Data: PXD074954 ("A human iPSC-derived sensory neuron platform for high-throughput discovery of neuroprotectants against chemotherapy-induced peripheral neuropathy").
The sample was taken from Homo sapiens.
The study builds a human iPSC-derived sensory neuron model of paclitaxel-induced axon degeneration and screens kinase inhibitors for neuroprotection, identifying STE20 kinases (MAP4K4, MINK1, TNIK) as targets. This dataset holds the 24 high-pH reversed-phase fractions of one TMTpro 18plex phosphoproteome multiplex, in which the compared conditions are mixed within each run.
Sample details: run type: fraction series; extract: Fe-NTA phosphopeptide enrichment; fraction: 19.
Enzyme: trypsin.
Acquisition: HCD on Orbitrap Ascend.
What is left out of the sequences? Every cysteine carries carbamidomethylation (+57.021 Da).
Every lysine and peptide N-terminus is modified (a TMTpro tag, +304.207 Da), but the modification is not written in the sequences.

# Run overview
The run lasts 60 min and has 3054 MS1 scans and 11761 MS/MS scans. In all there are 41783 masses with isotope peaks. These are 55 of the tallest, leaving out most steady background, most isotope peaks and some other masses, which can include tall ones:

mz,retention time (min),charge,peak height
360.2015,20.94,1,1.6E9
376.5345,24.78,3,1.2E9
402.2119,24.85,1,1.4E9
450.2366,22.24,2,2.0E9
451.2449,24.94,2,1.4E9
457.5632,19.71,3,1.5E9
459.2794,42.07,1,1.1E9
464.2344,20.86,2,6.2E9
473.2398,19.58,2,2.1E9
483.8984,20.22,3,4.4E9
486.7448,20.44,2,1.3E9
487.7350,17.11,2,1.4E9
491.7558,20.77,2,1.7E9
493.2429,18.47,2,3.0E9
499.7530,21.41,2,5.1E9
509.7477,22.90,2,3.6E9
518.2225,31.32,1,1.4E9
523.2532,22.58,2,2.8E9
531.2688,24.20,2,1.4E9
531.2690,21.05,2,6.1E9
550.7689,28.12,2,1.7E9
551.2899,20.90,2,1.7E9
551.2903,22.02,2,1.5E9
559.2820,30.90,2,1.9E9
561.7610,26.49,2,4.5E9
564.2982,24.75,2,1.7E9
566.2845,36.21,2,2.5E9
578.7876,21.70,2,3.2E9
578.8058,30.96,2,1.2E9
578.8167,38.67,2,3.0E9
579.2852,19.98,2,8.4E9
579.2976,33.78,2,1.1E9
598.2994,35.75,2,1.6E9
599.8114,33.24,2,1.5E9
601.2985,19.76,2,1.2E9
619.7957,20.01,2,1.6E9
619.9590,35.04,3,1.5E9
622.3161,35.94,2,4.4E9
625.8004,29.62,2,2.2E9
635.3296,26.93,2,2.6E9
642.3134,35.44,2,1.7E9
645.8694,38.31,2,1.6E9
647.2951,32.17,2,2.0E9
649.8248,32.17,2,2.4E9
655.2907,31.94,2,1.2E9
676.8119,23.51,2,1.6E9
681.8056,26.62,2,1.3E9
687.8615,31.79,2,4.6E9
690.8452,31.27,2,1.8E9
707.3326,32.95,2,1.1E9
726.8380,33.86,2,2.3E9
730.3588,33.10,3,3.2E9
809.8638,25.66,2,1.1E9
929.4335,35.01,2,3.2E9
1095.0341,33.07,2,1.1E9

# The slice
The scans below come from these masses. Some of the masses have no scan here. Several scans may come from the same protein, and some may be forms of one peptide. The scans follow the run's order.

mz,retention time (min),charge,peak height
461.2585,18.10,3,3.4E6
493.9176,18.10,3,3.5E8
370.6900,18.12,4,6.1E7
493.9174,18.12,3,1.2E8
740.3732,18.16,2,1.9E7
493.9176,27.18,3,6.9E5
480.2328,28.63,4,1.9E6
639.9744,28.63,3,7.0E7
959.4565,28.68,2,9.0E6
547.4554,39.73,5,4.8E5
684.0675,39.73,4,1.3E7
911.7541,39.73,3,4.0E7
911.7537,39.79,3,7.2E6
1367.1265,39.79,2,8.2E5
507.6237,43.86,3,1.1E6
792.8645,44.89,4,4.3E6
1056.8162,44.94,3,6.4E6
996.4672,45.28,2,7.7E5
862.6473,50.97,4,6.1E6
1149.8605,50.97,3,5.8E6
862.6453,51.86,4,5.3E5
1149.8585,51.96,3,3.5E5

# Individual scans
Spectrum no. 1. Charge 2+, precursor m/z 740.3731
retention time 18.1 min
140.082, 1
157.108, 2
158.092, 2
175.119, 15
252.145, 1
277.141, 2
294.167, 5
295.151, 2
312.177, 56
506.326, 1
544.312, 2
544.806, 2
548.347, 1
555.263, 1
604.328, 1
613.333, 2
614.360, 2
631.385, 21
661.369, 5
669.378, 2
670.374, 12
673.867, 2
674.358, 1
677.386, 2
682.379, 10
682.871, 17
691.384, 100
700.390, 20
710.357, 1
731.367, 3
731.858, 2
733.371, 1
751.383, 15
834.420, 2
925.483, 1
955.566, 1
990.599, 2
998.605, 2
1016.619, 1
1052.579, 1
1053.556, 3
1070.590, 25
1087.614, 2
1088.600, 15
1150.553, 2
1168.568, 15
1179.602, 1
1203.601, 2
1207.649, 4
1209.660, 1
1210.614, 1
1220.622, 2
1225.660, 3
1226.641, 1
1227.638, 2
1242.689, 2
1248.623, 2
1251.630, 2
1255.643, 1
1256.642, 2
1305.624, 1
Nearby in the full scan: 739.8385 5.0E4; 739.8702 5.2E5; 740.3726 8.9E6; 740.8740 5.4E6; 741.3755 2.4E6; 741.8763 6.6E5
Peak labels:
175.119  y1
312.177  y2
555.263  y4
751.383  y6
548.347  b2
925.483  b5
1168.568  b7
1305.624  b8
157.108  y1-H2O
158.092  y1-NH3
294.167  y2-H2O
295.151  y2-NH3
733.371  y6-H2O
834.420  y7-H3PO4
631.385  b3-H3PO4
955.566  b6-H3PO4
1070.590  b7-H3PO4
1150.553  b7-H2O
1207.649  b8-H3PO4
604.328  b8-H3PO4^2+
691.384  p-H3PO4^2+
731.367  p-H2O^2+
731.858  p-NH3^2+
Plausible peptides:
  SRT[Phospho]PVQDHR	99%

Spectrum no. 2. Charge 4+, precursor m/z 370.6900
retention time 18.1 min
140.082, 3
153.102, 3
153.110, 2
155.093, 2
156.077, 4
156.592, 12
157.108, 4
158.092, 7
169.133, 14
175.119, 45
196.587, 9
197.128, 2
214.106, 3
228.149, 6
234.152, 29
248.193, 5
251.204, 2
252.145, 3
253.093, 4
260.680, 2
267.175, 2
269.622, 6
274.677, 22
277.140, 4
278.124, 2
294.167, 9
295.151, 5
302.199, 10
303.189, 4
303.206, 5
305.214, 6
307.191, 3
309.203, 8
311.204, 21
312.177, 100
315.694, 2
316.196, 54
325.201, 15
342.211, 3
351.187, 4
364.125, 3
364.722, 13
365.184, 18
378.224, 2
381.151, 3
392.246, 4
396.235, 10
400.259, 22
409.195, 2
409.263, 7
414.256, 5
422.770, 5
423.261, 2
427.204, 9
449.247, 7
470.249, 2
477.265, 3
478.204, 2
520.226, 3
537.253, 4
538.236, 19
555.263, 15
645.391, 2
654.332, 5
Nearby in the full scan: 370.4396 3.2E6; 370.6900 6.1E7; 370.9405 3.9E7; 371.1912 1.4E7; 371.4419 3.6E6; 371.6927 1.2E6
Same neutral mass as scan 1, at another charge and at about the same time. Recurring here: that scan's y1, y2 and y4.
Peak labels:
175.119  y1
312.177  y2
156.592  y2^2+
427.204  y3
214.106  y3^2+
555.263  y4
654.332  y5
392.246  b1
274.677  b2^2+
365.184  b3^2+
157.108  y1-H2O
158.092  y1-NH3
294.167  y2-H2O
295.151  y2-NH3
409.195  y3-H2O
537.253  y4-H2O
538.236  y4-NH3
269.622  y4-NH3^2+
316.196  b3-H3PO4^2+
364.722  b4-H3PO4^2+
414.256  b5-H3PO4^2+
169.133  PV-CO internal
197.128  PV internal
253.093  DH internal
381.151  QDH internal
305.214  tag ion
Plausible peptides:
  SRT[Phospho]PVQDHR	99%

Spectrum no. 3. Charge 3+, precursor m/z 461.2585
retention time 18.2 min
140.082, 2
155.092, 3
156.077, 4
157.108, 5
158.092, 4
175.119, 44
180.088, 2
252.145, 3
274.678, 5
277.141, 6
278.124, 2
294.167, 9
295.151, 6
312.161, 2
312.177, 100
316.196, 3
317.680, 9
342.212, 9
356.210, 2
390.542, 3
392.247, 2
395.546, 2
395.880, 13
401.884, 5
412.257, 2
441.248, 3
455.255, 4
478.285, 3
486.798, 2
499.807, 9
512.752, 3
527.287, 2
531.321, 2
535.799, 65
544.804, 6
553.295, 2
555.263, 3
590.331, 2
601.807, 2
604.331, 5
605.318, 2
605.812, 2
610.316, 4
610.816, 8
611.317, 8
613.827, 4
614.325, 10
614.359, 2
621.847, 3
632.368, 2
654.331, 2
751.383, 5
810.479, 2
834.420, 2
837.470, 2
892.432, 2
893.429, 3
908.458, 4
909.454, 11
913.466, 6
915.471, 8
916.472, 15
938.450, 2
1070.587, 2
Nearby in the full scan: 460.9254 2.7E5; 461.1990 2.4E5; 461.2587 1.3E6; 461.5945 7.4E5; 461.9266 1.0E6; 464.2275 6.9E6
Relative to scan 2, the neutral mass is about 97.98 Da lighter. The peaks in common include that scan's b1, b2^2+, y1, y2, y4 and y5. Moved by the same mass, divided by the ion's charge: that scan's b3^2+ to 316.196.
Peak labels:
175.119  y1
312.177  y2
555.263  y4
654.331  y5
751.383  y6
834.420  y7
392.247  b1
274.678  b2^2+
316.196  b3^2+
478.285  b6^2+
1070.587  b7
535.799  b7^2+
604.331  b8^2+
157.108  y1-H2O
158.092  y1-NH3
294.167  y2-H2O
295.151  y2-NH3
531.321  b2-NH3
614.359  b3-NH3
356.210  b4-NH3^2+
810.479  b5-NH3
527.287  b7-NH3^2+
455.255  p-H2O^3+
Plausible peptides:
  SRT[Dehydrated]PVQDHR	90%

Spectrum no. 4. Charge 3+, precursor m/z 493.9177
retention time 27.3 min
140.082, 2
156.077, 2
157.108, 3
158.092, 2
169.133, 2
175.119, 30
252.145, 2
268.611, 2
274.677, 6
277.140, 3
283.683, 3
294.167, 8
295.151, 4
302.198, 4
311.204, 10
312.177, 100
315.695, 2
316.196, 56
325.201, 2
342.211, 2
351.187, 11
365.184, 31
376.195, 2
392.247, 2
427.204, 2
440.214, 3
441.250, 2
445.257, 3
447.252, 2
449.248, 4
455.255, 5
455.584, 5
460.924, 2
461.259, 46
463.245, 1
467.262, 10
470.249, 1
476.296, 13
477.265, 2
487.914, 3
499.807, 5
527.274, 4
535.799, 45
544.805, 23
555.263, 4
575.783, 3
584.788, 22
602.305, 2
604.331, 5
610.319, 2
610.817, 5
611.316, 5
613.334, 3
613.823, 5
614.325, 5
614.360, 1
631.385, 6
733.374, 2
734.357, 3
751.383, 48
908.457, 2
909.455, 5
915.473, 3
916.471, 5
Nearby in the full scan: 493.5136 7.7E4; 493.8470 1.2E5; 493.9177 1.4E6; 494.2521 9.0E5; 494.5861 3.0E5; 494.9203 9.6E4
Same neutral mass as scan 1, in a different charge state, but 9 min later. Shared peaks include that scan's y1, y2, y4 and y6.
Peak labels:
175.119  y1
312.177  y2
427.204  y3
555.263  y4
751.383  y6
376.195  y6^2+
392.247  b1
274.677  b2^2+
365.184  b3^2+
463.245  b5^2+
527.274  b6^2+
584.788  b7^2+
157.108  y1-H2O
158.092  y1-NH3
294.167  y2-H2O
295.151  y2-NH3
733.374  y6-H2O
734.357  y6-NH3
631.385  b3-H3PO4
316.196  b3-H3PO4^2+
908.457  b5-NH3
535.799  b7-H3PO4^2+
575.783  b7-H2O^2+
604.331  b8-H3PO4^2+
461.259  p-H3PO4^3+
487.914  p-H2O^3+
440.214  PVQD internal
Plausible peptides:
  SRT[Phospho]PVQDHR	99%

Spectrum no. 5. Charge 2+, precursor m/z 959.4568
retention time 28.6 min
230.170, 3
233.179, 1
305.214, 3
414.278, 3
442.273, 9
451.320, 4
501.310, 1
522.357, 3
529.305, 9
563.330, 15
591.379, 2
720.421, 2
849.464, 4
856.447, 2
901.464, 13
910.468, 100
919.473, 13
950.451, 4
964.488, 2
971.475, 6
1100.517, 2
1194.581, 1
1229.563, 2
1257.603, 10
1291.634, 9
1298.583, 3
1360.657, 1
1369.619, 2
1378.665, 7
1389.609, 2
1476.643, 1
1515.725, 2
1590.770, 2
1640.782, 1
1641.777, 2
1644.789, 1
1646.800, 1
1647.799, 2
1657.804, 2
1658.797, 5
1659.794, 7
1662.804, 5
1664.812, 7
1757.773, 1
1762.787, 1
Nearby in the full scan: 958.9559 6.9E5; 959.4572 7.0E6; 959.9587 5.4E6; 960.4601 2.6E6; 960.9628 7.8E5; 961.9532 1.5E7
Peak labels:
451.320  y1
522.357  y2
1389.609  y9
1476.643  y10
442.273  b1
529.305  b2
856.447  b5
971.475  b6
1100.517  b7
1229.563  b8
591.379  y3-H3PO4
720.421  y4-H3PO4
849.464  y5-H3PO4
964.488  y6-H3PO4
1194.581  y8-H3PO4
1291.634  y9-H3PO4
1378.665  y10-H3PO4
1298.583  b9-H3PO4
1369.619  b10-H3PO4
414.278  a1
501.310  a2
910.468  p-H3PO4^2+
950.451  p-H2O^2+
305.214  tag ion
Plausible peptides:
  HSPTEDEES[Phospho]AK	99%

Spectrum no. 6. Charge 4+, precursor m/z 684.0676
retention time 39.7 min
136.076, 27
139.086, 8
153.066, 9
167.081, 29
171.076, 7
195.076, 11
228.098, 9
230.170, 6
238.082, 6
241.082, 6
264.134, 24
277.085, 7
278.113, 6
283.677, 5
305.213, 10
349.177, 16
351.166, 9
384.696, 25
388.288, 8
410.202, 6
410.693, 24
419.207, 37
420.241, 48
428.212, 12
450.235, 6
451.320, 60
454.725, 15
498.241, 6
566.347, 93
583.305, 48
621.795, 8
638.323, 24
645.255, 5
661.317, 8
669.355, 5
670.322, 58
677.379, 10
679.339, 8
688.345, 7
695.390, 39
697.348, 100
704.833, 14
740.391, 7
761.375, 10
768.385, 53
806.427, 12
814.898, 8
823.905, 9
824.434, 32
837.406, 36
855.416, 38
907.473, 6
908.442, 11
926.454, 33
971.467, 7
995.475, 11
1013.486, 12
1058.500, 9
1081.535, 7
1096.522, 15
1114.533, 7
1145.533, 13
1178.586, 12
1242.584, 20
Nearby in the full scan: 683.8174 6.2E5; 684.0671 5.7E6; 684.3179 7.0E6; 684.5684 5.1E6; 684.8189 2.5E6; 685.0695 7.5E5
Peak labels:
451.320  y1
566.347  y2
283.677  y2^2+
695.390  y3
824.434  y4
971.467  y5
1058.500  y6
1145.533  y7
1242.584  y8
621.795  y8^2+
670.322  y9^2+
420.241  b1
583.305  b2
697.348  b3
768.385  b4
855.416  b5
926.454  b6
1013.486  b7
1114.533  b8
677.379  y3-H2O
806.427  y4-H2O
907.473  y5-CH4SO
1081.535  y7-CH4SO
1178.586  y8-CH4SO
638.323  y9-CH4SO^2+
661.317  y9-H2O^2+
704.833  y10-H3PO4^2+
761.375  y11-H3PO4^2+
679.339  b3-H2O
837.406  b5-H2O
908.442  b6-H2O
995.475  b7-H2O
1096.522  b8-H2O
669.355  a3
740.391  a4
277.085  M[Oxidation]E internal
278.113  YN internal
645.255  PPSSM[Oxidation]E internal
136.076  immonium Y
305.213  tag ion
Plausible peptides:
  DYNASASTIS[Phospho]PPSSM[Oxidation]EEDK	99%

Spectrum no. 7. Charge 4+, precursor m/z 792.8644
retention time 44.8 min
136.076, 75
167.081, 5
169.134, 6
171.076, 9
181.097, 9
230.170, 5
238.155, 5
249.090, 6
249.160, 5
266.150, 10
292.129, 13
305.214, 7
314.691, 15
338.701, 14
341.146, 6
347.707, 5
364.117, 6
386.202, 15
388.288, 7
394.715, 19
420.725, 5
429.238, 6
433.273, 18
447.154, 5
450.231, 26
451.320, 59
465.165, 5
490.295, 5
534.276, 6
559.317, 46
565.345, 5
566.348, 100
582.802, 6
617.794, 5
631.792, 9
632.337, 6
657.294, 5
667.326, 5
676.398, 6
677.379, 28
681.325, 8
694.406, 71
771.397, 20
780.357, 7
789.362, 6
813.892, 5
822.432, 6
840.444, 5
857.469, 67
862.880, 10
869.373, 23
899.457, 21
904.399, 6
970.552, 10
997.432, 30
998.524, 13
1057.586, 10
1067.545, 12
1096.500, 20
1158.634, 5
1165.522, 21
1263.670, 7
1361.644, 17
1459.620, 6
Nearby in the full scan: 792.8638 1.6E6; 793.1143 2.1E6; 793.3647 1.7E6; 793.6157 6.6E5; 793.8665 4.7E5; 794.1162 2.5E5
Peak labels:
451.320  y1
566.348  y2
694.406  y3
347.707  y3^2+
857.469  y4
429.238  y4^2+
970.552  y5
1057.586  y6
1158.634  y7
433.273  b1
490.295  b2
657.294  b3
869.373  b5
997.432  b6
1096.500  b7
1459.620  b10
676.398  y3-H2O
677.379  y3-NH3
338.701  y3-H2O^2+
840.444  y4-NH3
420.725  y4-NH3^2+
559.317  b3-H3PO4
771.397  b5-H3PO4
899.457  b6-H3PO4
998.524  b7-H3PO4
1165.522  b8-H3PO4
1361.644  b10-H3PO4
249.090  M[Oxidation]T internal
292.129  YQ internal
341.146  PDQ internal
364.117  SEM[Oxidation] internal
465.165  SEM[Oxidation]T internal
136.076  immonium Y
305.214  tag ion
Plausible peptides:
  QGS[Phospho]PDQVS[Phospho]PVSEM[Oxidation]TSTSLYQDK	99%

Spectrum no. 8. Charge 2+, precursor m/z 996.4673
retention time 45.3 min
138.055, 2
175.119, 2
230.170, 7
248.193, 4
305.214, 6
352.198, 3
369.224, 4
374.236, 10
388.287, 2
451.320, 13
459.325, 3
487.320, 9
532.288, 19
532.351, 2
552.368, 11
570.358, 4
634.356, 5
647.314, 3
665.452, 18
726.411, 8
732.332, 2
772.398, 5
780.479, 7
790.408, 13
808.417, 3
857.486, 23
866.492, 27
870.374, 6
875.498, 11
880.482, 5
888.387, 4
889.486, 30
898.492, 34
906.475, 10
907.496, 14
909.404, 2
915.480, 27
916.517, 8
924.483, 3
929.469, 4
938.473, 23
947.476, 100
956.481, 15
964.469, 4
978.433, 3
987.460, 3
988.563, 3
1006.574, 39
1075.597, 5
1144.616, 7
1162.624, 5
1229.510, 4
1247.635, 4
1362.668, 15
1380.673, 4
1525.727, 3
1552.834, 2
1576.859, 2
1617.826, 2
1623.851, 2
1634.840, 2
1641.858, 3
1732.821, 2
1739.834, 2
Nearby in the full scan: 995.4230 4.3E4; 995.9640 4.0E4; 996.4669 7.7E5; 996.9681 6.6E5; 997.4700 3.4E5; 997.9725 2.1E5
Peak labels:
451.320  y1
552.368  y2
665.452  y3
780.479  y4
1006.574  y6
732.332  b3
988.563  y6-H2O
1075.597  y7-H3PO4
1162.624  y8-H3PO4
487.320  b2-H3PO4
634.356  b3-H3PO4
888.387  b5-H3PO4
1229.510  b8-H3PO4
947.476  p-H3PO4^2+
964.469  p-CH4SO^2+
987.460  p-H2O^2+
305.214  tag ion
Plausible peptides:
  S[Phospho]LM[Oxidation]SS[Phospho]PEDLTK	95%

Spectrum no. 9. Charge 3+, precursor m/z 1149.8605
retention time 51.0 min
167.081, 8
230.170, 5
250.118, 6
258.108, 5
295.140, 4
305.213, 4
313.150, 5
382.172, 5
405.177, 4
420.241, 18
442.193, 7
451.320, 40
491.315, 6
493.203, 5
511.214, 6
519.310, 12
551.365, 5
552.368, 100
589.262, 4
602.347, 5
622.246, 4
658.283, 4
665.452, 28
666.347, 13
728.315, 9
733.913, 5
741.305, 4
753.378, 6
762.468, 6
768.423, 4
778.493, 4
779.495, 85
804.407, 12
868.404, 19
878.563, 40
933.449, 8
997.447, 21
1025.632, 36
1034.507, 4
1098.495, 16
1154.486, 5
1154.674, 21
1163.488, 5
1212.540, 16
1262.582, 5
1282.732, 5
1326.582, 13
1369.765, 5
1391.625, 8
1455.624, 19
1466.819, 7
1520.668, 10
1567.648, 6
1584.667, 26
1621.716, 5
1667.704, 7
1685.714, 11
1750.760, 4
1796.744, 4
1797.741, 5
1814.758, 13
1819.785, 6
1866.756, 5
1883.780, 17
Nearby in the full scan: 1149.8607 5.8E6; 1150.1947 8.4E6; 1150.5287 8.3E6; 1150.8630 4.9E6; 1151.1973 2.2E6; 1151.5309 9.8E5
Peak labels:
451.320  y1
552.368  y2
665.452  y3
779.495  y4
878.563  y5
1025.632  y6
1154.674  y7
1282.732  y8
1369.765  y9
1466.819  y10
733.913  y10^2+
1391.625  y21^2+
420.241  b1
519.310  b2
666.347  b3
753.378  b4
868.404  b5
997.447  b6
1098.495  b7
1212.540  b8
1326.582  b9
1455.624  b10
1584.667  b11
1685.714  b12
1814.758  b13
762.468  y4-NH3
768.423  y11-H3PO4^2+
602.347  b3-CH4SO
804.407  b5-CH4SO
933.449  b6-CH4SO
1262.582  b9-CH4SO
1520.668  b11-CH4SO
1567.648  b11-NH3
1621.716  b12-CH4SO
1667.704  b12-H2O
1750.760  b13-CH4SO
1796.744  b13-H2O
1797.741  b13-NH3
1883.780  b14-H3PO4
491.315  a2
258.108  QE internal
295.140  PSQ-H2O internal
313.150  PSQ internal
405.177  QEF internal
442.193  PSQE internal
589.262  PSQEF internal
305.213  tag ion
Plausible peptides:
  DVM[Oxidation]SDETNNEETES[Phospho]PSQEFVNITK	99%

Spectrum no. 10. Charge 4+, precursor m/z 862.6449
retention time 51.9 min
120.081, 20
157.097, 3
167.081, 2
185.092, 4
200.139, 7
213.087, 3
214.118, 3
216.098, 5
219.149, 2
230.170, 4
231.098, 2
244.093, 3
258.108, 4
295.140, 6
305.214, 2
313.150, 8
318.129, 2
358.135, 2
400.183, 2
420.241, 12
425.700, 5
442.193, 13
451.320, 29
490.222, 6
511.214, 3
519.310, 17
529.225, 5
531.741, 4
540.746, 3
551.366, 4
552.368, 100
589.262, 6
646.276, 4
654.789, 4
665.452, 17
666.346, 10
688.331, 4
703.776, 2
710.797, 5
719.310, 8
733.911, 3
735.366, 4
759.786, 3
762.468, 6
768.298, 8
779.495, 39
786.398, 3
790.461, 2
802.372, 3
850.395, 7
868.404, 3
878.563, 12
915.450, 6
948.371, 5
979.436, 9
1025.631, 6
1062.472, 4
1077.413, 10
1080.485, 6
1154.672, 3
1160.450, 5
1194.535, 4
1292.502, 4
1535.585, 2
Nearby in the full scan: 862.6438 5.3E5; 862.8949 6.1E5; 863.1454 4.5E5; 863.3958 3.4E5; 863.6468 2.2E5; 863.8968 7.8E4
Same neutral mass as scan 9, at another charge. A modification may sit on another residue here, which would move the fragments between the two sites. Recurring here: scan 9's y1, y2, y3, y4, y5, y6, y7 and y10^2+.
Peak labels:
451.320  y1
552.368  y2
665.452  y3
779.495  y4
878.563  y5
1025.631  y6
1154.672  y7
733.911  y10^2+
420.241  b1
519.310  b2
666.346  b3
948.371  b5
1077.413  b6
1292.502  b8
1535.585  b10
762.468  y4-NH3
735.366  b4-H3PO4
850.395  b5-H3PO4
979.436  b6-H3PO4
1080.485  b7-H3PO4
1160.450  b7-H2O
1194.535  b8-H3PO4
157.097  SP-CO internal
167.081  SP-H2O internal
185.092  SP internal
213.087  ET-H2O internal
214.118  VN internal
216.098  TN internal
231.098  ET internal
244.093  NE internal
258.108  QE internal
295.140  PSQ-H2O internal
313.150  PSQ internal
318.129  TES internal
358.135  NNE internal
400.183  SPSQ internal
442.193  PSQE internal
589.262  PSQEF internal
688.331  PSQEFV internal
120.081  immonium F
305.214  tag ion
Plausible peptides:
  DVM[Oxidation]S[Phospho]DETNNEETESPSQEFVNITK	99%

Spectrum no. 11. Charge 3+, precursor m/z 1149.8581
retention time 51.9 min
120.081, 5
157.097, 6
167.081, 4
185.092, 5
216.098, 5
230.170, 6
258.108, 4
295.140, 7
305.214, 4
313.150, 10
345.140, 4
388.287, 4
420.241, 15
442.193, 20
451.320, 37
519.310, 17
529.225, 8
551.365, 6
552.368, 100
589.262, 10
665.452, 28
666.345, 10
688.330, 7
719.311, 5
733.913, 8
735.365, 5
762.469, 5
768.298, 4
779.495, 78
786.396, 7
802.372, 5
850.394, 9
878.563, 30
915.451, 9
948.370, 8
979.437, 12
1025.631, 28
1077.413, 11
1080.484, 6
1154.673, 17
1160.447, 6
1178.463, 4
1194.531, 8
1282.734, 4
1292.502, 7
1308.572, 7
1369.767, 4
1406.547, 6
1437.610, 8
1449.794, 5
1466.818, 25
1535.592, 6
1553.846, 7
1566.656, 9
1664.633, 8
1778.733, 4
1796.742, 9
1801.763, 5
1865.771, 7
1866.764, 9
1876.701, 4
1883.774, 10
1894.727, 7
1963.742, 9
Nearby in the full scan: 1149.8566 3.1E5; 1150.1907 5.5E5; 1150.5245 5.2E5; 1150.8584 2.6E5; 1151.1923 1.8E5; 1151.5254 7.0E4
The same neutral mass as scan 10, in a different charge state and at about the same time. Recurring here: that scan's y1, y2, y3, y4, y5, y6, y7 and y10^2+.
Peak labels:
451.320  y1
552.368  y2
665.452  y3
779.495  y4
878.563  y5
1025.631  y6
1154.673  y7
1282.734  y8
1369.767  y9
1466.818  y10
733.913  y10^2+
1553.846  y11
420.241  b1
519.310  b2
666.345  b3
948.370  b5
1077.413  b6
1178.463  b7
1292.502  b8
1406.547  b9
1535.592  b10
1664.633  b11
1894.727  b13
762.469  y4-NH3
1449.794  y10-NH3
735.365  b4-H3PO4
850.394  b5-H3PO4
979.437  b6-H3PO4
1080.484  b7-H3PO4
1160.447  b7-H2O
1194.531  b8-H3PO4
1308.572  b9-H3PO4
1437.610  b10-H3PO4
1566.656  b11-H3PO4
1796.742  b13-H3PO4
1876.701  b13-H2O
1883.774  b14-H3PO4
1963.742  b14-H2O
157.097  SP-CO internal
167.081  SP-H2O internal
185.092  SP internal
216.098  TN internal
258.108  QE internal
295.140  PSQ-H2O internal
313.150  PSQ internal
345.140  ETN internal
442.193  PSQE internal
589.262  PSQEF internal
688.330  PSQEFV internal
120.081  immonium F
305.214  tag ion
Plausible peptides:
  DVM[Oxidation]S[Phospho]DETNNEETESPSQEFVNITK	99%

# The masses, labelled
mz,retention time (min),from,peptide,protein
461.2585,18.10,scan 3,SRT[Dehydrated]PVQDHR,MAP1B
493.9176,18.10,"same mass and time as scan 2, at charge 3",SRT[Phospho]PVQDHR,MAP1B
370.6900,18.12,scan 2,SRT[Phospho]PVQDHR,MAP1B
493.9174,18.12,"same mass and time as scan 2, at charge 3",SRT[Phospho]PVQDHR,MAP1B
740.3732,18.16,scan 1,SRT[Phospho]PVQDHR,MAP1B
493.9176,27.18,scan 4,SRT[Phospho]PVQDHR,MAP1B
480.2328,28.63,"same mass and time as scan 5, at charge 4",HSPTEDEES[Phospho]AK,MAP1B
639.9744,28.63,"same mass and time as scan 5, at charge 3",HSPTEDEES[Phospho]AK,MAP1B
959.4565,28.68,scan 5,HSPTEDEES[Phospho]AK,MAP1B
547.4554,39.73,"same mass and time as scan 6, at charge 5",DYNASASTIS[Phospho]PPSSM[Oxidation]EEDK,MAP1B
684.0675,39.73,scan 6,DYNASASTIS[Phospho]PPSSM[Oxidation]EEDK,MAP1B
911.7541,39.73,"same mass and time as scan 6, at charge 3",DYNASASTIS[Phospho]PPSSM[Oxidation]EEDK,MAP1B
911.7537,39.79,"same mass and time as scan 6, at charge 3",DYNASASTIS[Phospho]PPSSM[Oxidation]EEDK,MAP1B
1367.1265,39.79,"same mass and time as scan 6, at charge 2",DYNASASTIS[Phospho]PPSSM[Oxidation]EEDK,MAP1B
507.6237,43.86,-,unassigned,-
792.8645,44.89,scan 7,QGS[Phospho]PDQVS[Phospho]PVSEM[Oxidation]TSTSLYQDK,MAP1B
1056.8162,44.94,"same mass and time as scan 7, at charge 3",QGS[Phospho]PDQVS[Phospho]PVSEM[Oxidation]TSTSLYQDK,MAP1B
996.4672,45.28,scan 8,S[Phospho]LM[Oxidation]SS[Phospho]PEDLTK,MAP1B
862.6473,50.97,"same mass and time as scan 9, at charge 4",DVM[Oxidation]SDETNNEETES[Phospho]PSQEFVNITK,MAP1B
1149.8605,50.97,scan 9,DVM[Oxidation]SDETNNEETES[Phospho]PSQEFVNITK,MAP1B
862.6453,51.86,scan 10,DVM[Oxidation]S[Phospho]DETNNEETESPSQEFVNITK,MAP1B
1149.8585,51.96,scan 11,DVM[Oxidation]S[Phospho]DETNNEETESPSQEFVNITK,MAP1B

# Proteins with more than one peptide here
- Scans 1, 2, 3, 4, 5, 6, 7, 8, 9, 10 and 11: 6 peptides of Microtubule-associated protein 1B (MAP1B, P46821). These scans cover residues 828-838, 969-979, 1141-1164, 1199-1217, 1436-1457 and 1631-1639 of its 2468 residues.